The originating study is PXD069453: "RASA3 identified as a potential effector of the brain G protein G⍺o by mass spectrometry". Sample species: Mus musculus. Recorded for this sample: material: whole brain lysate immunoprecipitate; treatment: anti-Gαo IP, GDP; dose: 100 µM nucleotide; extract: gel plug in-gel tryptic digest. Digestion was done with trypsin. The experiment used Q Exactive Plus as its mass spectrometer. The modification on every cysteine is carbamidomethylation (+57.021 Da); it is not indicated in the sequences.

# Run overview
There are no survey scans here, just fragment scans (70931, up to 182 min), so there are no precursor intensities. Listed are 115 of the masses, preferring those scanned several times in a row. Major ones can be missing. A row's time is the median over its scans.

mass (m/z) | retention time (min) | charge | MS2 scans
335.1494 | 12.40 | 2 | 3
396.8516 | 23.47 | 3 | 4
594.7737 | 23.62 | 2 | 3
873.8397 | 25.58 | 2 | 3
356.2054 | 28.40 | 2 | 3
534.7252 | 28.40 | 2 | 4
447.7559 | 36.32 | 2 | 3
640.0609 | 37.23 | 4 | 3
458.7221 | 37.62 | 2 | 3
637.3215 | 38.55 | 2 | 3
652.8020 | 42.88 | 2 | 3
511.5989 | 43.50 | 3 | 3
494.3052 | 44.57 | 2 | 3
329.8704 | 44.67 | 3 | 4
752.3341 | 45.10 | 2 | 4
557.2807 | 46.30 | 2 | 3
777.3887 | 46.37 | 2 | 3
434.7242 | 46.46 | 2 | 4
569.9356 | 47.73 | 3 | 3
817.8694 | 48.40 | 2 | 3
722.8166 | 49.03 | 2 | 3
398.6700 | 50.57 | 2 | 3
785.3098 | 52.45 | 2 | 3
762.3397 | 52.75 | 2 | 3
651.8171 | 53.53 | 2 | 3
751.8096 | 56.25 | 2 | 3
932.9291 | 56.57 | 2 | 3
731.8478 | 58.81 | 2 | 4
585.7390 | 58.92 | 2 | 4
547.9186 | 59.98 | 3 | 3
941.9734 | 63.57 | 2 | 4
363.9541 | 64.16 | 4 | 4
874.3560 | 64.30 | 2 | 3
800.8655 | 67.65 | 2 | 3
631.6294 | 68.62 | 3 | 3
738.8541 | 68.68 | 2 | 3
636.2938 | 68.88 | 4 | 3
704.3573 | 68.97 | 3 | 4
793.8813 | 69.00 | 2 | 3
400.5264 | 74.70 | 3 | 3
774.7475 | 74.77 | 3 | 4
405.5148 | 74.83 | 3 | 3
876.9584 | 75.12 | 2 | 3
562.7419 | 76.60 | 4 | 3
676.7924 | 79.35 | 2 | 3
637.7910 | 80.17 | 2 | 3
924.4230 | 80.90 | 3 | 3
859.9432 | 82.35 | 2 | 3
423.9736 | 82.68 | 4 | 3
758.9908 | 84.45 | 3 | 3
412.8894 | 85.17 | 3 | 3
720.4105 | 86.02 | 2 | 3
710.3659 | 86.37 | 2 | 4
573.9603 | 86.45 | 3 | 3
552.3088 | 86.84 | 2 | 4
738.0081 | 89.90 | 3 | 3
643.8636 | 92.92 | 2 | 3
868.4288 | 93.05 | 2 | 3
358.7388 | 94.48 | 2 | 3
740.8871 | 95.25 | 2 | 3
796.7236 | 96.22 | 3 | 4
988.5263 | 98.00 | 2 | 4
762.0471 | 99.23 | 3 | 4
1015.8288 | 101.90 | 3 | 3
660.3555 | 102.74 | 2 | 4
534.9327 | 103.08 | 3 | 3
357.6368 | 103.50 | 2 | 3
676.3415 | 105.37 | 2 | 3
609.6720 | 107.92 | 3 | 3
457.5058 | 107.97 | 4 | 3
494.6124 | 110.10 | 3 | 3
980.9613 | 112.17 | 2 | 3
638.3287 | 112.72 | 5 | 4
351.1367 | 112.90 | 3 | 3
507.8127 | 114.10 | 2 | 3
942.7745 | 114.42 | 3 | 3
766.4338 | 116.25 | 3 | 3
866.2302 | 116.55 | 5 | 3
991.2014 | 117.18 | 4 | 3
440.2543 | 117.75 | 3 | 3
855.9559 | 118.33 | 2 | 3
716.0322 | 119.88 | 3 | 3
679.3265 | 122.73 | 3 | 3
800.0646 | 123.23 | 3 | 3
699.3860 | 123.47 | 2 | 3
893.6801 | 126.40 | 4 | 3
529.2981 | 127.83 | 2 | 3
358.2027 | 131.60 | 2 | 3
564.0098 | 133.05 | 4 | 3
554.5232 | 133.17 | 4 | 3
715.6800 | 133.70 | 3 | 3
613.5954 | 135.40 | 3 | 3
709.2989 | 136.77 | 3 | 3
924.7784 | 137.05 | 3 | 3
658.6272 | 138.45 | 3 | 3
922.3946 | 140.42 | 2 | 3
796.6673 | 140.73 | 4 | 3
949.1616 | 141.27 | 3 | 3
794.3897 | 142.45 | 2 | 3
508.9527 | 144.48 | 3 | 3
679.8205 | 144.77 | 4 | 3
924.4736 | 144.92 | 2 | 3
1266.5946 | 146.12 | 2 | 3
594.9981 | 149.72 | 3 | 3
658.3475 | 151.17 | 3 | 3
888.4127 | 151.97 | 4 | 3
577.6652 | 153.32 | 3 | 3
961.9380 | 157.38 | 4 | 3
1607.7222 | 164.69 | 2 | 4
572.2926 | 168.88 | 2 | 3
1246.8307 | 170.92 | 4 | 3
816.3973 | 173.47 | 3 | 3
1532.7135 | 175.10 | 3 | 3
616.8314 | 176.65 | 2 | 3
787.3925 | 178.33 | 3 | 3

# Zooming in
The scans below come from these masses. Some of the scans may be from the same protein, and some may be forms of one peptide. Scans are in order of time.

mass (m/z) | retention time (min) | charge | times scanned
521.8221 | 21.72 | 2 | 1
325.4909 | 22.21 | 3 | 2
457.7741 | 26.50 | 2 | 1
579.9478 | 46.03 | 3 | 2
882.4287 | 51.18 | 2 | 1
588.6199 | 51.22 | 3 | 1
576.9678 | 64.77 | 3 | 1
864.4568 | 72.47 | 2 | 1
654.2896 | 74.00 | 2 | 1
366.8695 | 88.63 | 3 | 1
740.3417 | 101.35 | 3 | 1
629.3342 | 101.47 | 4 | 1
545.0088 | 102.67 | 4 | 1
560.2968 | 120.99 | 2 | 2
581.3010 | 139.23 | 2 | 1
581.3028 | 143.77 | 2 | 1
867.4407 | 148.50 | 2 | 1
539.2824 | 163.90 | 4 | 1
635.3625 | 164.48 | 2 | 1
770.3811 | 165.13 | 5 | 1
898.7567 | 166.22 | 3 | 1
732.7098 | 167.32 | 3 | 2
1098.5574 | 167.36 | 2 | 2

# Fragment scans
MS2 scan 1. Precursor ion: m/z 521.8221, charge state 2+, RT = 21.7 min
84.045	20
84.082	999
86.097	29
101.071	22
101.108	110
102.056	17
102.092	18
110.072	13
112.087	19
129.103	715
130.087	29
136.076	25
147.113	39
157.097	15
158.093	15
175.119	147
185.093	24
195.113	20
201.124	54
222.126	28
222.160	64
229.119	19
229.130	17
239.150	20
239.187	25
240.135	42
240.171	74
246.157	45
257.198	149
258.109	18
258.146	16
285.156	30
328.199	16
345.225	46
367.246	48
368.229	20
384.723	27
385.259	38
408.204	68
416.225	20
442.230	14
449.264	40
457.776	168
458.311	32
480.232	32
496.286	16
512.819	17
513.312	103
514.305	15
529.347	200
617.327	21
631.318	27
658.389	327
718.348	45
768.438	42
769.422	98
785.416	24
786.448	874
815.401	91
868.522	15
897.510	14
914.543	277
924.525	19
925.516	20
Peak labels: 84.045 -> imm(E-H2O), 84.082 -> imm(K-NH3), 86.097 -> imm(L/I), 101.071 -> imm(Q), 101.108 -> a1, 102.056 -> imm(E), 112.087 -> imm(R-NH3), 158.093 -> y1-NH3, 175.119 -> y1, 229.130 -> y2-NH3, 239.187 -> b2-H2O, 240.171 -> b2-NH3, 246.157 -> y2, 257.198 -> b2, 258.109 -> internal QE, 328.199 -> y3-NH3, 345.225 -> y3, 367.246 -> b3-H2O, 368.229 -> b3-NH3, 384.723 -> y7-H2O++, 385.259 -> b3, 442.230 -> internal QEAL, 449.264 -> y8-NH3++, 457.776 -> y8++, 458.311 -> y4, 496.286 -> b4-H2O, 512.819 -> parent-H2O++, 513.312 -> parent-NH3++, 514.305 -> b4, 529.347 -> y5, 658.389 -> y6, 768.438 -> y7-H2O, 769.422 -> y7-NH3, 786.448 -> y7, 868.522 -> b8, 897.510 -> y8-NH3, 914.543 -> y8
Assignment: KKQEALVAR (near certain, 99%)

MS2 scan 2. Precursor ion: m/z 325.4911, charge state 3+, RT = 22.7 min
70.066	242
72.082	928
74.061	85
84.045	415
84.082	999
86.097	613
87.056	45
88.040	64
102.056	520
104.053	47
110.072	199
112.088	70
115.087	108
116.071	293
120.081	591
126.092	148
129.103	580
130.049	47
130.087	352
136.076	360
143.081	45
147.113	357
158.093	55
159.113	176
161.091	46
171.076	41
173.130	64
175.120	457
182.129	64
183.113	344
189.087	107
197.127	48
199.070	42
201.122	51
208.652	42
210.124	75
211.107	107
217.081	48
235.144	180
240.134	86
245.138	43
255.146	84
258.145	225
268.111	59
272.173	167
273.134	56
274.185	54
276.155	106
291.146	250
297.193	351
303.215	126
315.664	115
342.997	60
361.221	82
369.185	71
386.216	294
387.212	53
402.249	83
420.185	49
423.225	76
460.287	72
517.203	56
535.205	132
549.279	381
Peak labels: 74.061 -> y1++, 84.045 -> imm(E-H2O), 84.082 -> imm(K-NH3), 88.040 -> imm(D), 102.056 -> imm(E), 110.072 -> imm(H), 120.081 -> imm(F), 129.103 -> y1-H2O, 130.087 -> y1-NH3, 147.113 -> y1, 258.145 -> y2-H2O, 268.111 -> b4-NH3++, 276.155 -> y2, 291.146 -> b2-NH3, 420.185 -> b3-NH3, 423.225 -> y3, 535.205 -> b4-NH3
Assignment: (+42.01)-KHEDFEK (toss-up, 55%) or K(+42.01)HEDFEK (long shot, 20%)

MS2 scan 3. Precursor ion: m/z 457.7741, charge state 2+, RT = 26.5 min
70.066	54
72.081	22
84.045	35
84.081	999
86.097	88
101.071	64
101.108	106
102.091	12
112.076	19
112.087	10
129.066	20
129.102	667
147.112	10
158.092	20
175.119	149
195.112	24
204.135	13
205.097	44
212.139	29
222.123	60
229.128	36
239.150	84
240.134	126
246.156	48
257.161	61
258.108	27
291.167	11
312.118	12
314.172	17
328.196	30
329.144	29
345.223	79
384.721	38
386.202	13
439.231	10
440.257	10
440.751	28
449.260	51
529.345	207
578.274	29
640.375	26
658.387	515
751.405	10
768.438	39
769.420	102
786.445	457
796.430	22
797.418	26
Against scan 1, the neutral mass is about 128.10 Da lighter. Shared peaks include scan 1's y1, y2, y3, y5, y6 and y7. Moved by the same mass: that scan's b3 to 257.161 (b2 here), b4 to 386.202 (b3 here).
Peak labels: 72.081 -> imm(V), 84.045 -> imm(E-H2O), 84.081 -> imm(K-NH3), 86.097 -> imm(L/I), 101.071 -> imm(Q), 101.108 -> a1, 112.087 -> imm(R-NH3), 158.092 -> y1-NH3, 175.119 -> y1, 239.150 -> b2-H2O, 240.134 -> b2-NH3, 246.156 -> y2, 257.161 -> b2, 258.108 -> internal QE, 314.172 -> internal EAL, 328.196 -> y3-NH3, 329.144 -> internal QEA, 345.223 -> y3, 384.721 -> y7-H2O++, 386.202 -> b3, 439.231 -> b4-H2O, 449.260 -> parent-NH3++, 529.345 -> y5, 640.375 -> y6-H2O, 658.387 -> y6, 768.438 -> y7-H2O, 769.420 -> y7-NH3, 786.445 -> y7
Assignment: KQEALVAR (near certain, 99%)

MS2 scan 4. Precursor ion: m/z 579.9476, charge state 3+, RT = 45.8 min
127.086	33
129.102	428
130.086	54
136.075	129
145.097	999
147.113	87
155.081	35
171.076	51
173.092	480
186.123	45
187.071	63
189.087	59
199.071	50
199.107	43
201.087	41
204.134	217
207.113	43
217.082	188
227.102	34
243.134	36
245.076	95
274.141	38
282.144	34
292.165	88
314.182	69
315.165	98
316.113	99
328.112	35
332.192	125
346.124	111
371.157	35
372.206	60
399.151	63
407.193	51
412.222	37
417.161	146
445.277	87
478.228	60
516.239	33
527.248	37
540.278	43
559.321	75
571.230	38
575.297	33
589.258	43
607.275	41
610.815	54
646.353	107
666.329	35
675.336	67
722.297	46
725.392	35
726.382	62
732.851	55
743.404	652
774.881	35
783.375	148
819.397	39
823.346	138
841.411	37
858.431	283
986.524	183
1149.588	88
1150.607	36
Peak labels: 129.102 -> y1-H2O, 130.086 -> y1-NH3, 136.075 -> imm(Y), 145.097 -> a2, 147.113 -> y1, 155.081 -> b2-H2O, 173.092 -> b2, 186.123 -> y2-H2O, 189.087 -> internal TD-CO, 199.071 -> internal TD-H2O, 201.087 -> internal EA, 204.134 -> y2, 217.082 -> internal TD, 245.076 -> internal DE, 274.141 -> b3, 292.165 -> internal YK, 314.182 -> y3-H2O, 315.165 -> y3-NH3, 316.113 -> internal DEA, 328.112 -> internal TDE-H2O, 332.192 -> y3, 346.124 -> internal TDE, 371.157 -> b4-H2O, 372.206 -> y7++, 407.193 -> internal YKD, 412.222 -> internal PSNL, 417.161 -> internal ATDE, 445.277 -> y4, 478.228 -> internal AYKD, 540.278 -> internal PSNLQ, 559.321 -> y5, 571.230 -> b6-H2O, 575.297 -> y10++, 610.815 -> y11++, 646.353 -> y6, 666.329 -> y12-H2O++, 675.336 -> y12++, 725.392 -> y7-H2O, 726.382 -> y7-NH3, 732.851 -> y13++, 743.404 -> y7, 783.375 -> y14++, 841.411 -> y8-NH3, 858.431 -> y8, 986.524 -> y9, 1149.588 -> y10
Assignment: TATDEAYKDPSNLQGK (near certain, 99%)

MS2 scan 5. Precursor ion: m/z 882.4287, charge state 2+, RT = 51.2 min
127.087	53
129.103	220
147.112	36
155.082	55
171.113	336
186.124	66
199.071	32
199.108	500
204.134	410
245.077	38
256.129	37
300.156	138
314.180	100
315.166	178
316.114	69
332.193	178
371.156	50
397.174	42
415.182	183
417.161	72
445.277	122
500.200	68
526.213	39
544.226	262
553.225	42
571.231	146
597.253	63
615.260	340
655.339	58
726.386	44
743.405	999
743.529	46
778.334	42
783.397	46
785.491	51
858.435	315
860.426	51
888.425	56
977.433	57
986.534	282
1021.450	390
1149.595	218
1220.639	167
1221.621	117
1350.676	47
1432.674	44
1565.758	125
Against scan 4, this peptide measures about 26.02 Da heavier. The peaks in common include that scan's y1, y2, y3, y4, y7, y8, y9 and y10. Moved by the same mass: that scan's b2 to 199.108, b3 to 300.156.
Peak labels: 129.103 -> y1-H2O, 147.112 -> y1, 171.113 -> a2, 186.124 -> y2-H2O, 199.108 -> b2, 204.134 -> y2, 245.077 -> internal DE, 300.156 -> b3, 314.180 -> y3-H2O, 315.166 -> y3-NH3, 316.114 -> internal DEA, 332.193 -> y3, 397.174 -> b4-H2O, 415.182 -> b4, 417.161 -> internal ATDE, 445.277 -> y4, 526.213 -> b5-H2O, 544.226 -> b5, 597.253 -> b6-H2O, 615.260 -> b6, 726.386 -> y7-NH3, 743.405 -> y7, 778.334 -> b7, 858.435 -> y8, 986.534 -> y9, 1021.450 -> b9, 1149.595 -> y10, 1220.639 -> y11, 1432.674 -> b13, 1565.758 -> y14
Assignment: (+26.02)-TATDEAYKDPSNLQGK (very likely, 85%)

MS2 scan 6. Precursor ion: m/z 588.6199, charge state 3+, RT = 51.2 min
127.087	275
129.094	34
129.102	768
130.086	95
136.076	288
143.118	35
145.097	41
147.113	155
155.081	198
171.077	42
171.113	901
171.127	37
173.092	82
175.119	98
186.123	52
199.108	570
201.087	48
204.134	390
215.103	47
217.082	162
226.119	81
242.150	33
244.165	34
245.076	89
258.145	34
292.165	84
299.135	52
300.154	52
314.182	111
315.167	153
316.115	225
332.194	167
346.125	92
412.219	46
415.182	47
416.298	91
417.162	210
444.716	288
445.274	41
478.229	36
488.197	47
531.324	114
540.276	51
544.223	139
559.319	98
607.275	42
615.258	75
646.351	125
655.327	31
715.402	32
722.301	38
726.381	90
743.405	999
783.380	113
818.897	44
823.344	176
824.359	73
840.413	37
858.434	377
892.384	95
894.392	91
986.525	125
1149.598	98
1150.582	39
Same neutral mass as scan 5, at another charge and at about the same time. Recurring here: scan 5's y1, y2, y3, y4, y7, y8, y9 and y10.
Peak labels: 129.102 -> y1-H2O, 130.086 -> y1-NH3, 136.076 -> imm(Y), 145.097 -> internal AT-CO, 147.113 -> y1, 155.081 -> internal AT-H2O, 171.113 -> a2, 173.092 -> internal AT, 186.123 -> y2-H2O, 199.108 -> b2, 201.087 -> internal EA, 204.134 -> y2, 217.082 -> internal TD, 242.150 -> internal LQ, 245.076 -> internal DE, 292.165 -> internal YK, 299.135 -> internal PSN, 300.154 -> b3, 314.182 -> y3-H2O, 315.167 -> y3-NH3, 316.115 -> internal DEA, 332.194 -> y3, 346.125 -> internal TDE, 412.219 -> internal PSNL, 415.182 -> b4, 417.162 -> internal ATDE, 444.716 -> b8-H2O++, 445.274 -> y4, 478.229 -> internal AYKD, 540.276 -> internal PSNLQ, 544.223 -> b5, 559.319 -> y5, 615.258 -> b6, 646.351 -> y6, 726.381 -> y7-NH3, 743.405 -> y7, 783.380 -> y14++, 818.897 -> y15++, 840.413 -> y8-H2O, 858.434 -> y8, 986.525 -> y9, 1149.598 -> y10
Assignment: (+26.02)-TATDEAYKDPSNLQGK (very likely, 90%)

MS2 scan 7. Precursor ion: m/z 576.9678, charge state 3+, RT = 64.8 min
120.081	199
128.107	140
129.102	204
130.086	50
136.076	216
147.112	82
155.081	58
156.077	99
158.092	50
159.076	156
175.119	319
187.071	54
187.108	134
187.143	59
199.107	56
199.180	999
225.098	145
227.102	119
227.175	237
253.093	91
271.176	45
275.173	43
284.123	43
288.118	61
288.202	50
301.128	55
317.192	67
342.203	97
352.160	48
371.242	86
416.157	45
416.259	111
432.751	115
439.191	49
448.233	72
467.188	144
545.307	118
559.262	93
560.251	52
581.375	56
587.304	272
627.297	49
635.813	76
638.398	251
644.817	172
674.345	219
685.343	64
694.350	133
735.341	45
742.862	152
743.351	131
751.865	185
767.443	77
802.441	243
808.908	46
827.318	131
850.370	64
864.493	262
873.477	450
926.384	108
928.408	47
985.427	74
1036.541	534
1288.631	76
Peak labels: 136.076 -> imm(Y), 158.092 -> y1-NH3, 175.119 -> y1, 199.180 -> a2, 225.098 -> internal N(+0.98)H-CO, 227.175 -> b2, 253.093 -> internal N(+0.98)H, 301.128 -> internal HY, 317.192 -> y3, 342.203 -> b3, 352.160 -> internal VN(+0.98)H, 416.157 -> internal N(+0.98)HY, 416.259 -> y4, 467.188 -> internal DVN(+0.98)H, 545.307 -> y5, 587.304 -> y10++, 635.813 -> y11-H2O++, 644.817 -> y11++, 674.345 -> y6, 685.343 -> y12-H2O++, 694.350 -> y12++, 742.862 -> y13-H2O++, 743.351 -> y13-NH3++, 751.865 -> y13++, 802.441 -> y7, 873.477 -> y8, 1036.541 -> y9, 1288.631 -> y11
Assignment: LIDVN(+0.98)HYAKEEVAAR (near certain, 99%)

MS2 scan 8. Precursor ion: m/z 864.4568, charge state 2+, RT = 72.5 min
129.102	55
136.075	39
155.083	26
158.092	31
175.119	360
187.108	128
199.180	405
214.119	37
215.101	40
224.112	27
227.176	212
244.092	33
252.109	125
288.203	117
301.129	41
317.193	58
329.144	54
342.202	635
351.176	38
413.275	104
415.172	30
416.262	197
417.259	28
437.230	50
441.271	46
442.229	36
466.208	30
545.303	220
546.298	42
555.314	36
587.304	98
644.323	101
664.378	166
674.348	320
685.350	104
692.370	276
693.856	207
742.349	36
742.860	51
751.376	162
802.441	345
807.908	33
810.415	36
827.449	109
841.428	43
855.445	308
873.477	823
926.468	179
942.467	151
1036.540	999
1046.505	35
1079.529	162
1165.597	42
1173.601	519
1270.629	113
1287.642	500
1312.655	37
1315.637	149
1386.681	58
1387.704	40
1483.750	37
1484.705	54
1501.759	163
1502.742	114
Against scan 7, the neutral mass is about 0.98 Da lighter. Recurring here: scan 7's y3, y4, y5, y6, y7, y8, y9 and y10++. Moved by the same mass, divided by the ion's charge: scan 7's y11 to 1287.642, y11++ to 644.323, y12++ to 693.856, y13++ to 751.376.
Peak labels: 136.075 -> imm(Y), 158.092 -> y1-NH3, 175.119 -> y1, 187.108 -> internal DV-CO, 199.180 -> a2, 214.119 -> internal VN, 215.101 -> internal DV, 224.112 -> internal NH-CO, 227.176 -> b2, 252.109 -> internal NH, 301.129 -> internal HY, 317.193 -> y3, 329.144 -> internal DVN, 342.202 -> b3, 351.176 -> internal VNH, 413.275 -> a4, 415.172 -> internal NHY, 416.262 -> y4, 441.271 -> b4, 442.229 -> internal IDVN, 545.303 -> y5, 555.314 -> b5, 587.304 -> y10++, 644.323 -> y11++, 664.378 -> a6, 674.348 -> y6, 685.350 -> y12-NH3++, 692.370 -> b6, 693.856 -> y12++, 742.860 -> y13-NH3++, 751.376 -> y13++, 802.441 -> y7, 807.908 -> y14++, 855.445 -> b7, 873.477 -> y8, 926.468 -> b8, 1036.540 -> y9, 1165.597 -> b10-H2O, 1173.601 -> y10, 1270.629 -> y11-NH3, 1287.642 -> y11, 1312.655 -> b11, 1484.705 -> y13-NH3
Assignment: LIDVNHYAKEEVAAR (near certain, 99%)

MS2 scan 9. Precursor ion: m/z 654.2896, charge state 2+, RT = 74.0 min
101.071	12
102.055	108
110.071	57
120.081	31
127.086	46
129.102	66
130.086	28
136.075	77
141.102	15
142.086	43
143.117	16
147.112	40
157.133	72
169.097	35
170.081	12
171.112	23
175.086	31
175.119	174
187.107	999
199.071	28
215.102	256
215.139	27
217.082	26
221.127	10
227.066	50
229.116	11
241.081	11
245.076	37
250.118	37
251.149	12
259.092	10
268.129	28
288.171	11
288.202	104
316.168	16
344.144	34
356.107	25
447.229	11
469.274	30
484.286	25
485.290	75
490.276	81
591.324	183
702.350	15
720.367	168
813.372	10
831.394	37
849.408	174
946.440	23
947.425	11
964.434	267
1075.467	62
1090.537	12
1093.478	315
Peak labels: 102.055 -> imm(E), 175.119 -> y1, 187.107 -> a2, 215.102 -> b2, 217.082 -> internal ED-CO, 227.066 -> internal ED-H2O, 229.116 -> internal VE, 241.081 -> internal EE-H2O, 245.076 -> internal ED, 259.092 -> internal EE, 288.171 -> internal W(+15.99)I-CO, 288.202 -> y2, 316.168 -> internal W(+15.99)I, 344.144 -> b3, 490.276 -> y3, 591.324 -> y4, 702.350 -> y5-H2O, 720.367 -> y5, 831.394 -> y6-H2O, 849.408 -> y6, 964.434 -> y7, 1075.467 -> y8-H2O, 1093.478 -> y8
Assignment: DVEDEETW(+15.99)IR (very likely, 90%)

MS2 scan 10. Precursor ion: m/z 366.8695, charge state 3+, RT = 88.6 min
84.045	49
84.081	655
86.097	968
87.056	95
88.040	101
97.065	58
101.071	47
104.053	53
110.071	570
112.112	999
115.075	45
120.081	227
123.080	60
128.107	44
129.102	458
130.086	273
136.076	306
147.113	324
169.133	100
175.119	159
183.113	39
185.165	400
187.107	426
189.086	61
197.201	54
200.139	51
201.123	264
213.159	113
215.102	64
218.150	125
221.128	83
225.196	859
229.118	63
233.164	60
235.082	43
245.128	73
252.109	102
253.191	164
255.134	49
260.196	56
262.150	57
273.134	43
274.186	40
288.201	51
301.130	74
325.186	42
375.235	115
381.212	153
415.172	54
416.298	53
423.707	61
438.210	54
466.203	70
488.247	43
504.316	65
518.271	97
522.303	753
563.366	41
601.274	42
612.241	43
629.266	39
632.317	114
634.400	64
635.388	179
Peak labels: 84.081 -> imm(K-NH3), 86.097 -> imm(L/I), 87.056 -> imm(N), 88.040 -> imm(D), 110.071 -> imm(H), 112.112 -> a1, 129.102 -> y1-H2O, 130.086 -> y1-NH3, 136.076 -> imm(Y), 147.113 -> y1, 187.107 -> internal DV-CO, 200.139 -> y2-H2O, 201.123 -> y2-NH3, 215.102 -> internal DV, 218.150 -> y2, 225.196 -> a2, 229.118 -> internal ID, 252.109 -> internal NH, 253.191 -> b2, 273.134 -> internal HY-CO, 301.130 -> internal HY, 381.212 -> y3, 415.172 -> internal NHY, 423.707 -> y7++, 466.203 -> internal DVNH, 518.271 -> y4, 632.317 -> y5
Assignment: (+26.02)-LIDVNHYAK (very likely, 85%)

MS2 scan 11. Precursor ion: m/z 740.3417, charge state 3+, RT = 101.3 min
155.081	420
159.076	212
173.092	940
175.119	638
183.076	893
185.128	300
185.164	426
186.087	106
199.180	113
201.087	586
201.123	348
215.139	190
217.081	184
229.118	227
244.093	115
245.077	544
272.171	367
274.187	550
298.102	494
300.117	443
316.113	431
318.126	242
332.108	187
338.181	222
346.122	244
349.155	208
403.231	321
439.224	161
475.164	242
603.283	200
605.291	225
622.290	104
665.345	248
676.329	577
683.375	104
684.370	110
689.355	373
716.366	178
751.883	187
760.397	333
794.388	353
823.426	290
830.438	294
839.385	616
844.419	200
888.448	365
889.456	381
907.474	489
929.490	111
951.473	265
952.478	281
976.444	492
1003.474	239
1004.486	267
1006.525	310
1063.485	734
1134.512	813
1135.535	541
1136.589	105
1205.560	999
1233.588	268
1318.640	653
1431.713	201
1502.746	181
Peak labels: 159.076 -> internal AS, 173.092 -> a2, 175.119 -> y1, 183.076 -> b2-H2O, 185.128 -> internal AL, 186.087 -> internal GQ, 201.087 -> b2, 201.123 -> internal EV-CO, 217.081 -> internal ES, 229.118 -> internal EV, 245.077 -> internal DE, 274.187 -> y2, 298.102 -> b3-H2O, 316.113 -> b3, 332.108 -> internal DES, 403.231 -> y3, 603.283 -> y11++, 605.291 -> y5, 676.329 -> y6, 716.366 -> y13++, 751.883 -> y14++, 839.385 -> y7, 844.419 -> y16++, 952.478 -> y18++, 976.444 -> y8, 1063.485 -> y9, 1134.512 -> y10, 1205.560 -> y11, 1318.640 -> y12, 1431.713 -> y13, 1502.746 -> y14
Assignment: (+42.01)-SADESGQALLAASHYASDEVR (very likely, 85%)

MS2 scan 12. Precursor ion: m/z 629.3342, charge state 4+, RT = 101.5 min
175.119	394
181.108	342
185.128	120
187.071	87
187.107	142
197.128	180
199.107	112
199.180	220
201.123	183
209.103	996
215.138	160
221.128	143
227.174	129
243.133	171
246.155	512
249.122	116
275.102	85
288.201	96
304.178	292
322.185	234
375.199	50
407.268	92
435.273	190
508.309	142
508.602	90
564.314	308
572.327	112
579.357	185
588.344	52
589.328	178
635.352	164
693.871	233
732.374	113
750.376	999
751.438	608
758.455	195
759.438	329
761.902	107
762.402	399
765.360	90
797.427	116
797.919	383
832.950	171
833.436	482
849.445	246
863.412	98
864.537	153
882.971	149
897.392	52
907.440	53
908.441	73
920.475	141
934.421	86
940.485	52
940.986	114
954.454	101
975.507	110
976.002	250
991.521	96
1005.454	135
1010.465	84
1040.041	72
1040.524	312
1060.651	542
Peak labels: 175.119 -> y1, 181.108 -> a2, 185.128 -> internal AL, 187.071 -> internal AD, 197.128 -> internal IT-H2O, 199.180 -> internal LL-CO, 209.103 -> b2, 215.138 -> internal IT, 227.174 -> internal LL, 243.133 -> internal LE, 246.155 -> y2, 304.178 -> b3-H2O, 322.185 -> b3, 375.199 -> y3, 435.273 -> b4, 508.602 -> y13+++, 564.314 -> b5, 572.327 -> y10++, 589.328 -> y5, 635.352 -> b6, 693.871 -> y12++, 732.374 -> b7-H2O, 750.376 -> b7, 759.438 -> y7, 762.402 -> y13++, 797.919 -> y14++, 833.436 -> y15++, 849.445 -> b8, 882.971 -> y16++, 920.475 -> b9, 940.485 -> y17++, 940.986 -> y17++ 13C, 976.002 -> y18++, 991.521 -> b10, 1040.524 -> y19++
Assignment: HALLEADVAAHQDRIDGITIQ(+0.98)AR (near certain, 98%)

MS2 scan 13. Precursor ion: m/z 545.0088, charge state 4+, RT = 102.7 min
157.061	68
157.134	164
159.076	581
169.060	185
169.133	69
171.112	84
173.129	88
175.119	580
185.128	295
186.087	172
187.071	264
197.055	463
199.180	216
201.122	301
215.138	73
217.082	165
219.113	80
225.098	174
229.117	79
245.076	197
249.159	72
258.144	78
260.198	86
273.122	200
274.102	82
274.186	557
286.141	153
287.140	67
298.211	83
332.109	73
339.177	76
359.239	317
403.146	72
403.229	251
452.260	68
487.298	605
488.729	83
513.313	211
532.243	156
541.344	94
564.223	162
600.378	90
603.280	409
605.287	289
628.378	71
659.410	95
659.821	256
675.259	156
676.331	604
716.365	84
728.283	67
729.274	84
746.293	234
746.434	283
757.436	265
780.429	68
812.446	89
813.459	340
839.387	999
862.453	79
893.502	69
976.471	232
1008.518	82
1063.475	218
Relative to scan 11, the neutral mass is about 42.00 Da lighter. Shared peaks include scan 11's y2, y3, y5, y6, y7, y9, y11++ and y13++.
Peak labels: 157.134 -> internal AL-CO, 159.076 -> b2, 175.119 -> y1, 185.128 -> internal AL, 186.087 -> internal GQ, 187.071 -> internal AD, 201.122 -> internal EV-CO, 217.082 -> internal ES, 225.098 -> internal SH, 229.117 -> internal EV, 245.076 -> internal DE, 274.102 -> b3, 274.186 -> y2, 298.211 -> internal ALL, 332.109 -> internal DES, 403.146 -> b4, 403.229 -> y3, 488.729 -> y8++, 532.243 -> y9++, 603.280 -> y11++, 605.287 -> y5, 659.821 -> y12++, 675.259 -> b7, 676.331 -> y6, 716.365 -> y13++, 728.283 -> b8-H2O, 729.274 -> b8-NH3, 746.293 -> b8, 839.387 -> y7, 1063.475 -> y9
Assignment: SADESGQALLAASHYASDEVR (near certain, 99%)

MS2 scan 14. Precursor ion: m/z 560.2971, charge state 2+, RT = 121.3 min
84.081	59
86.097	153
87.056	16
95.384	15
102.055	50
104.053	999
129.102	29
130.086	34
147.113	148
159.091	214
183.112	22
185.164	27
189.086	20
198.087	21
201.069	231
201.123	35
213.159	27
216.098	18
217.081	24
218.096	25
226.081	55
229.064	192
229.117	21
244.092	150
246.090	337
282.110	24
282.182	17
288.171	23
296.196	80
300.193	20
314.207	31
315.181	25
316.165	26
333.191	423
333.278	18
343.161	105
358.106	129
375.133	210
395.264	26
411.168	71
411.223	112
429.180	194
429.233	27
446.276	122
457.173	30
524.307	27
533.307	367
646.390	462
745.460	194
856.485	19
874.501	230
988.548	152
Peak labels: 84.081 -> imm(K-NH3), 86.097 -> imm(L/I), 87.056 -> imm(N), 102.055 -> imm(E), 104.053 -> imm(M), 129.102 -> y1-H2O, 130.086 -> y1-NH3, 147.113 -> y1, 159.091 -> imm(W), 183.112 -> internal IS-H2O, 185.164 -> internal VI-CO, 201.123 -> internal IS, 213.159 -> internal VI, 216.098 -> internal NE-CO, 218.096 -> a2, 226.081 -> internal NE-H2O, 229.064 -> b2-NH3, 229.117 -> internal EV, 244.092 -> internal NE, 246.090 -> b2, 282.182 -> internal VIS-H2O, 296.196 -> internal ISL-H2O, 300.193 -> internal VIS, 314.207 -> internal ISL, 315.181 -> y2-H2O, 316.165 -> y2-NH3, 333.191 -> y2, 343.161 -> internal NEV, 358.106 -> b3-NH3, 375.133 -> b3, 429.233 -> internal EVIS, 446.276 -> y3, 457.173 -> b4-NH3, 533.307 -> y4, 646.390 -> y5, 745.460 -> y6, 856.485 -> y7-H2O, 874.501 -> y7, 988.548 -> y8
Assignment: MNEVISLWK (near certain, 99%)

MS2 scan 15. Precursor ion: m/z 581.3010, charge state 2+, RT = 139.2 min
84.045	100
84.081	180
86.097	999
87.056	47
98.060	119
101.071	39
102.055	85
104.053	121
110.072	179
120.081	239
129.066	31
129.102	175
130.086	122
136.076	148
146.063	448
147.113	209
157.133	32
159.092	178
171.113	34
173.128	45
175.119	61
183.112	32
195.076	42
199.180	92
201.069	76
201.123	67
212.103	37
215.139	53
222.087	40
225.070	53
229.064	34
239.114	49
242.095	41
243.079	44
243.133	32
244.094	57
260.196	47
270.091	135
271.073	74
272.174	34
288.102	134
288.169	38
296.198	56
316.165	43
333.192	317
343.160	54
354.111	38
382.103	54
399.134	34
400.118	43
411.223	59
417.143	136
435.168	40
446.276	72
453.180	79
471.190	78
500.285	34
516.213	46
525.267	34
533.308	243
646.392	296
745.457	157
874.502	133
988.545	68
Compared with scan 14, the neutral mass is about 42.01 Da heavier. Recurring here: scan 14's y1, y2, y3, y4, y5, y6, y7 and y8. Moved by the same mass: scan 14's b2 to 288.102, b3 to 417.143.
Peak labels: 84.045 -> imm(E-H2O), 84.081 -> imm(K-NH3), 86.097 -> imm(L/I), 87.056 -> imm(N), 102.055 -> imm(E), 104.053 -> imm(M), 129.102 -> y1-H2O, 130.086 -> y1-NH3, 146.063 -> a1, 147.113 -> y1, 159.092 -> imm(W), 173.128 -> internal IS-CO, 183.112 -> internal IS-H2O, 201.123 -> internal IS, 244.094 -> internal NE, 270.091 -> b2-H2O, 271.073 -> b2-NH3, 288.102 -> b2, 316.165 -> y2-NH3, 333.192 -> y2, 343.160 -> internal NEV, 399.134 -> b3-H2O, 400.118 -> b3-NH3, 417.143 -> b3, 446.276 -> y3, 500.285 -> internal ISLW, 516.213 -> b4, 533.308 -> y4, 646.392 -> y5, 745.457 -> y6, 874.502 -> y7, 988.545 -> y8
Assignment: (+42.01)-MNEVISLWK (likely, 70%)

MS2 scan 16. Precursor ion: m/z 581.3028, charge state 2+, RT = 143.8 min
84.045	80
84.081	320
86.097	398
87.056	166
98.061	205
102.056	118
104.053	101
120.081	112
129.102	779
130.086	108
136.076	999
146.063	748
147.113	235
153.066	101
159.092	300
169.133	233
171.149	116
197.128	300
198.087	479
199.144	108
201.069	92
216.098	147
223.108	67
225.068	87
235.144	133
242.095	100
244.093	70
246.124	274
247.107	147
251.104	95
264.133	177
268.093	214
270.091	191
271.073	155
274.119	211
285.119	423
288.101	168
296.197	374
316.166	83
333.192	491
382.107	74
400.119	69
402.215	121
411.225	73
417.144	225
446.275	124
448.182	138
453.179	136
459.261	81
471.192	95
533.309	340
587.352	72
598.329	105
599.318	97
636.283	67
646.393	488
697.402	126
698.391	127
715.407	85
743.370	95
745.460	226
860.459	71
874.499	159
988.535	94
Relative to scan 14, the neutral mass is about 42.01 Da heavier. Recurring here: that scan's y1, y2, y3, y4, y5, y6 and y7. Moved by the same mass: scan 14's b2 to 288.101, b3 to 417.144.
Peak labels: 84.045 -> imm(E-H2O), 84.081 -> imm(K-NH3), 86.097 -> imm(L/I), 87.056 -> imm(N), 102.056 -> imm(E), 104.053 -> imm(M), 129.102 -> y1-H2O, 130.086 -> y1-NH3, 146.063 -> a1, 147.113 -> y1, 159.092 -> imm(W), 270.091 -> b2-H2O, 271.073 -> b2-NH3, 288.101 -> b2, 316.166 -> y2-NH3, 333.192 -> y2, 400.119 -> b3-NH3, 417.144 -> b3, 446.275 -> y3, 533.309 -> y4, 646.393 -> y5, 745.460 -> y6, 874.499 -> y7
Assignment: (+26.02)-M(+15.99)NEVISLWK (very likely, 85%)

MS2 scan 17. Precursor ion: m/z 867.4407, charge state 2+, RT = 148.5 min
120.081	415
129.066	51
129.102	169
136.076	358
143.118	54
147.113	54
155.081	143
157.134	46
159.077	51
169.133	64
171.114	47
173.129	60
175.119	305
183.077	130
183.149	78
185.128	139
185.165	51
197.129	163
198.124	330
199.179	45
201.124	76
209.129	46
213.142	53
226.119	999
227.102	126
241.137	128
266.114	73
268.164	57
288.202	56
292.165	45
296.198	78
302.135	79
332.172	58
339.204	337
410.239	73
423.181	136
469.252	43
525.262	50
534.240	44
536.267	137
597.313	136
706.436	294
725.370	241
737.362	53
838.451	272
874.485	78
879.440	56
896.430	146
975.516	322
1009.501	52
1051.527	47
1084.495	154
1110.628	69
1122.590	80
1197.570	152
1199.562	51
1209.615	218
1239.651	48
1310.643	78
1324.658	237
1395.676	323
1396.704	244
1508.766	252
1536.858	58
Peak labels: 120.081 -> imm(F), 157.134 -> internal LA-CO, 175.119 -> y1, 185.128 -> internal LA, 198.124 -> a2, 226.119 -> b2, 339.204 -> b3, 410.239 -> b4, 469.252 -> y3, 525.262 -> b5, 597.313 -> y4, 725.370 -> y5, 838.451 -> y6, 896.430 -> b8, 975.516 -> y7, 1009.501 -> b9, 1122.590 -> y8, 1209.615 -> y9, 1324.658 -> y10, 1395.676 -> y11, 1508.766 -> y12
Assignment: (+26.02)-AQLADSFHLQQFFR (very likely, 85%)

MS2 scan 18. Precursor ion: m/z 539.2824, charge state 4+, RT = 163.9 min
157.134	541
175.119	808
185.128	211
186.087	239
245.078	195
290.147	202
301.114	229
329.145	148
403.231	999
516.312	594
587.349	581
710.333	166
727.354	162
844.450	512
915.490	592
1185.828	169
Peak labels: 157.134 -> a2, 175.119 -> y1, 185.128 -> b2, 186.087 -> internal NA, 245.078 -> internal DE, 290.147 -> y2, 301.114 -> internal NAD, 329.145 -> internal NDV, 403.231 -> y3, 516.312 -> y4, 587.349 -> y5, 710.333 -> b7-NH3, 727.354 -> b7, 844.450 -> y8, 915.490 -> y9
Assignment: ALINADELANDVAGAEALLDR (very likely, 90%)

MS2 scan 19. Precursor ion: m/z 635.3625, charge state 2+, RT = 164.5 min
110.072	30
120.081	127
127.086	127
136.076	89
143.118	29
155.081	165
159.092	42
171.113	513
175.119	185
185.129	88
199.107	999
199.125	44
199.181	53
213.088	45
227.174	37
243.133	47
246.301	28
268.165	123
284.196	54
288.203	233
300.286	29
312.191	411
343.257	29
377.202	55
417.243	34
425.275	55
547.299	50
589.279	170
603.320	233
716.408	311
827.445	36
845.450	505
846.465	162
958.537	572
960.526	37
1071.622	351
Peak labels: 159.092 -> imm(W), 171.113 -> a2, 175.119 -> y1, 185.129 -> internal AL, 199.107 -> b2, 199.181 -> internal LL-CO, 227.174 -> internal LL, 243.133 -> internal LE, 284.196 -> a3, 288.203 -> y2, 312.191 -> b3, 417.243 -> y3, 425.275 -> b4, 603.320 -> y4, 716.408 -> y5, 827.445 -> y6-H2O, 845.450 -> y6, 958.537 -> y7, 1071.622 -> y8
Assignment: (+26.02)-TALLELWELR (likely, 75%)

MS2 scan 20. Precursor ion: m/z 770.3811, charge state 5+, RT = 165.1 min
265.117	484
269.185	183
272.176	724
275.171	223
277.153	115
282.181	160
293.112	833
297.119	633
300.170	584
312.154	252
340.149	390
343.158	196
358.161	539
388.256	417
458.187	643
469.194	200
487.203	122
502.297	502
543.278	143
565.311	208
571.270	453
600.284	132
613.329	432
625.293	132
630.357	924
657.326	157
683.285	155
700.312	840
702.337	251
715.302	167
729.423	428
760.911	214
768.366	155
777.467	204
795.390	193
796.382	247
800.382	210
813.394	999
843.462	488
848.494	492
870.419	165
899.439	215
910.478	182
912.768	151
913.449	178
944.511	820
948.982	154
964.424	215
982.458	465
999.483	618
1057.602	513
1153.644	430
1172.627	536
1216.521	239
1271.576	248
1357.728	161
Peak labels: 265.117 -> internal YE-CO, 272.176 -> internal LW-CO, 275.171 -> y2, 277.153 -> internal LY, 293.112 -> internal YE, 300.170 -> internal LW, 340.149 -> internal EDI-H2O, 343.158 -> b3, 358.161 -> internal EDI, 388.256 -> y3, 458.187 -> b4, 487.203 -> internal EDIE, 502.297 -> y4, 543.278 -> a5, 571.270 -> b5, 613.329 -> y5-NH3, 630.357 -> y5, 683.285 -> b6-NH3, 700.312 -> b6, 729.423 -> y6, 760.911 -> y13++, 795.390 -> b7-H2O, 796.382 -> b7-NH3, 813.394 -> b7, 843.462 -> y7, 912.768 -> y24+++, 944.511 -> y8, 982.458 -> b8-NH3, 999.483 -> b8, 1057.602 -> y9, 1172.627 -> y10, 1357.728 -> y12
Assignment: NVEDIELWLYEVEGHLASDDYGKDLTNVQNLQK (near certain, 99%)

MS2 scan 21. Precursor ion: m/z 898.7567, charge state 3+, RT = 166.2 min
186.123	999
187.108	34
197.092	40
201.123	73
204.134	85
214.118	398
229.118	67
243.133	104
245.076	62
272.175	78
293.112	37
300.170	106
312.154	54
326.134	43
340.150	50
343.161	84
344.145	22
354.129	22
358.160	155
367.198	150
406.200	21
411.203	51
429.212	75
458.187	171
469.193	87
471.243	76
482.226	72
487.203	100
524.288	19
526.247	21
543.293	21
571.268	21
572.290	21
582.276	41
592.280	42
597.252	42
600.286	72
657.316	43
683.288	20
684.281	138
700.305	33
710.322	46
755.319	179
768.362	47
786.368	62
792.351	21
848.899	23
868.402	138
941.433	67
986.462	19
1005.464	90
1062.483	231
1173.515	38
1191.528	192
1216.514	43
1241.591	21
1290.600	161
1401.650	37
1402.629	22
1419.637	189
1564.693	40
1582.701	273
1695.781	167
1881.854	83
Compared with scan 20, this peptide measures about 1153.62 Da lighter. Shared peaks include that scan's b3, b4 and b5.
Peak labels: 186.123 -> a2, 187.108 -> y2-NH3, 197.092 -> b2-NH3, 201.123 -> internal VE-CO, 204.134 -> y2, 214.118 -> b2, 229.118 -> internal VE, 243.133 -> internal IE, 245.076 -> internal ED, 272.175 -> internal LW-CO, 293.112 -> internal YE, 300.170 -> internal LW, 326.134 -> b3-NH3, 340.150 -> internal EDI-H2O, 343.161 -> b3, 344.145 -> internal VED, 358.160 -> internal EDI, 367.198 -> y3, 411.203 -> internal ELW-H2O, 429.212 -> internal ELW, 458.187 -> b4, 471.243 -> internal DIEL, 482.226 -> y4, 487.203 -> internal EDIE, 571.268 -> b5, 597.252 -> y5, 683.288 -> b6-NH3, 684.281 -> y6, 710.322 -> y13++, 755.319 -> y7, 868.402 -> y8, 941.433 -> y16++, 1005.464 -> y9, 1062.483 -> y10, 1173.515 -> y11-H2O, 1191.528 -> y11, 1290.600 -> y12, 1419.637 -> y13, 1564.693 -> y14-H2O, 1582.701 -> y14, 1695.781 -> y15, 1881.854 -> y16
Assignment: NVEDIELWLYEVEGHLASDDYGK (near certain, 99%)

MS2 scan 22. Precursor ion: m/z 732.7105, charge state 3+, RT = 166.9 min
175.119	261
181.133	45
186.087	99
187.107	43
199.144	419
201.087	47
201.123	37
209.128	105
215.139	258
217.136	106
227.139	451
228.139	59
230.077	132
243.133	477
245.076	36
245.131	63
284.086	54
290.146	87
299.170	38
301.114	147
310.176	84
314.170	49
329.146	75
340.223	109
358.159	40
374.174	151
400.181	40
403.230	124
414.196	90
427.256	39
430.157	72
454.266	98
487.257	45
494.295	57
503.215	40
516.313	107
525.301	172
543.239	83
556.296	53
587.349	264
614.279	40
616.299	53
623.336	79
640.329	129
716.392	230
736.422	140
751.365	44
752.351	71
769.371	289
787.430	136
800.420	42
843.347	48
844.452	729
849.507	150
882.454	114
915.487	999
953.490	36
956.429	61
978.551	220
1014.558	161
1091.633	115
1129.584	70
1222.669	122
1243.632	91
Relative to scan 18, the neutral mass is about 42.01 Da heavier. Recurring here: that scan's y1, y2, y3, y4, y5, y8 and y9. Shifted by that mass: that scan's b2 to 227.139, b7 to 769.371.
Peak labels: 175.119 -> y1, 186.087 -> internal NA, 199.144 -> a2, 201.087 -> internal AE, 209.128 -> b2-H2O, 215.139 -> internal EL-CO, 227.139 -> b2, 230.077 -> internal ND, 243.133 -> internal EL, 245.076 -> internal DE, 290.146 -> y2, 299.170 -> internal INA, 301.114 -> internal NAD, 314.170 -> internal ELA, 329.146 -> internal NDV, 340.223 -> b3, 358.159 -> internal DEL, 400.181 -> internal ANDV, 403.230 -> y3, 414.196 -> internal INAD, 427.256 -> internal EALL, 430.157 -> internal NADE, 454.266 -> b4, 516.313 -> y4, 525.301 -> b5, 587.349 -> y5, 640.329 -> b6, 716.392 -> y6, 751.365 -> b7-H2O, 752.351 -> b7-NH3, 769.371 -> b7, 787.430 -> y7, 844.452 -> y8, 882.454 -> b8, 915.487 -> y9, 953.490 -> b9, 1014.558 -> y10, 1129.584 -> y11, 1243.632 -> y12
Assignment: (+42.01)-ALINADELANDVAGAEALLDR (very likely, 85%)

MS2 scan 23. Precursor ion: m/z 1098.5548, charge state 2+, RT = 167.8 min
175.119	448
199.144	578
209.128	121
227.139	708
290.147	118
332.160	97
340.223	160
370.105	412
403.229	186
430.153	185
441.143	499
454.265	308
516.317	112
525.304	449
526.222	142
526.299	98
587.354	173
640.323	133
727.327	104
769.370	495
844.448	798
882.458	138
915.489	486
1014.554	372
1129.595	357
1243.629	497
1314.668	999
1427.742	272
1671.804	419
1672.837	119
Same neutral mass as scan 22, in a different charge state. The peaks in common include that scan's y3, y4, y5, y8, y9, y10, y11 and y12.
Peak labels: 175.119 -> y1, 199.144 -> a2, 209.128 -> b2-H2O, 227.139 -> b2, 290.147 -> y2, 340.223 -> b3, 403.229 -> y3, 430.153 -> internal NADE, 454.265 -> b4, 516.317 -> y4, 525.304 -> b5, 587.354 -> y5, 640.323 -> b6, 769.370 -> b7, 844.448 -> y8, 882.458 -> b8, 915.489 -> y9, 1014.554 -> y10, 1129.595 -> y11, 1243.629 -> y12, 1314.668 -> y13, 1427.742 -> y14, 1671.804 -> y16
Assignment: (+42.01)-ALINADELANDVAGAEALLDR (very likely, 90%)

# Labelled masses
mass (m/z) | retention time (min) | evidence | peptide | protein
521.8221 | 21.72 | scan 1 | KKQEALVAR | Sptan1
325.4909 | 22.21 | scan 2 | (+42.01)-KHEDFEK (uncertain) | Sptan1, if the peptide is right
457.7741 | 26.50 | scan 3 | KQEALVAR | Sptan1
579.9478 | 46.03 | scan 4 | TATDEAYKDPSNLQGK | Sptan1
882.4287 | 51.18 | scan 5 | (+26.02)-TATDEAYKDPSNLQGK | Sptan1
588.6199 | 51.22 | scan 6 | (+26.02)-TATDEAYKDPSNLQGK | Sptan1
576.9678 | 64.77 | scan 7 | LIDVN(+0.98)HYAKEEVAAR | Sptan1
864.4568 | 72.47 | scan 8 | LIDVNHYAKEEVAAR | Sptan1
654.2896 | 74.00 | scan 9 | DVEDEETW(+15.99)IR | Sptan1
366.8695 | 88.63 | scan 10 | (+26.02)-LIDVNHYAK | Sptan1
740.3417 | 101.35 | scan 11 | (+42.01)-SADESGQALLAASHYASDEVR | Sptan1
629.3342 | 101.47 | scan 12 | HALLEADVAAHQDRIDGITIQ(+0.98)AR | Sptan1
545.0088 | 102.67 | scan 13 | SADESGQALLAASHYASDEVR | Sptan1
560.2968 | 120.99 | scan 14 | MNEVISLWK | Sptan1
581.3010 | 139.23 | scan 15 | (+42.01)-MNEVISLWK (uncertain) | Sptan1, if the peptide is right
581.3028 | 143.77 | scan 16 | (+26.02)-M(+15.99)NEVISLWK | Sptan1
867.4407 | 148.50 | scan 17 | (+26.02)-AQLADSFHLQQFFR | Sptan1
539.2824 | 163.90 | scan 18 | ALINADELANDVAGAEALLDR | Sptan1
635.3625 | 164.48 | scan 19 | (+26.02)-TALLELWELR (uncertain) | Sptan1, if the peptide is right
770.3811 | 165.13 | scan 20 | NVEDIELWLYEVEGHLASDDYGKDLTNVQNLQK | Sptan1
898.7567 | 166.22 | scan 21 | NVEDIELWLYEVEGHLASDDYGK | Sptan1
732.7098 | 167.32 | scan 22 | (+42.01)-ALINADELANDVAGAEALLDR | Sptan1
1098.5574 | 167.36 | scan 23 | (+42.01)-ALINADELANDVAGAEALLDR | Sptan1

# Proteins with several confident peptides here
- Scans 1, 3, 4, 5, 6, 7, 8, 9, 10, 11, 12, 13, 14, 16, 17, 18, 20, 21, 22 and 23: 13 peptides of Spectrin alpha chain, non-erythrocytic 1 (Sptan1, P16546). These scans cover residues 382-402, 419-439, 567-580, 595-610, 638-661, 686-718, 720-742, 757-765 and 792-801 of its 2472 residues. Scans 2, 15 and 19 may belong here too.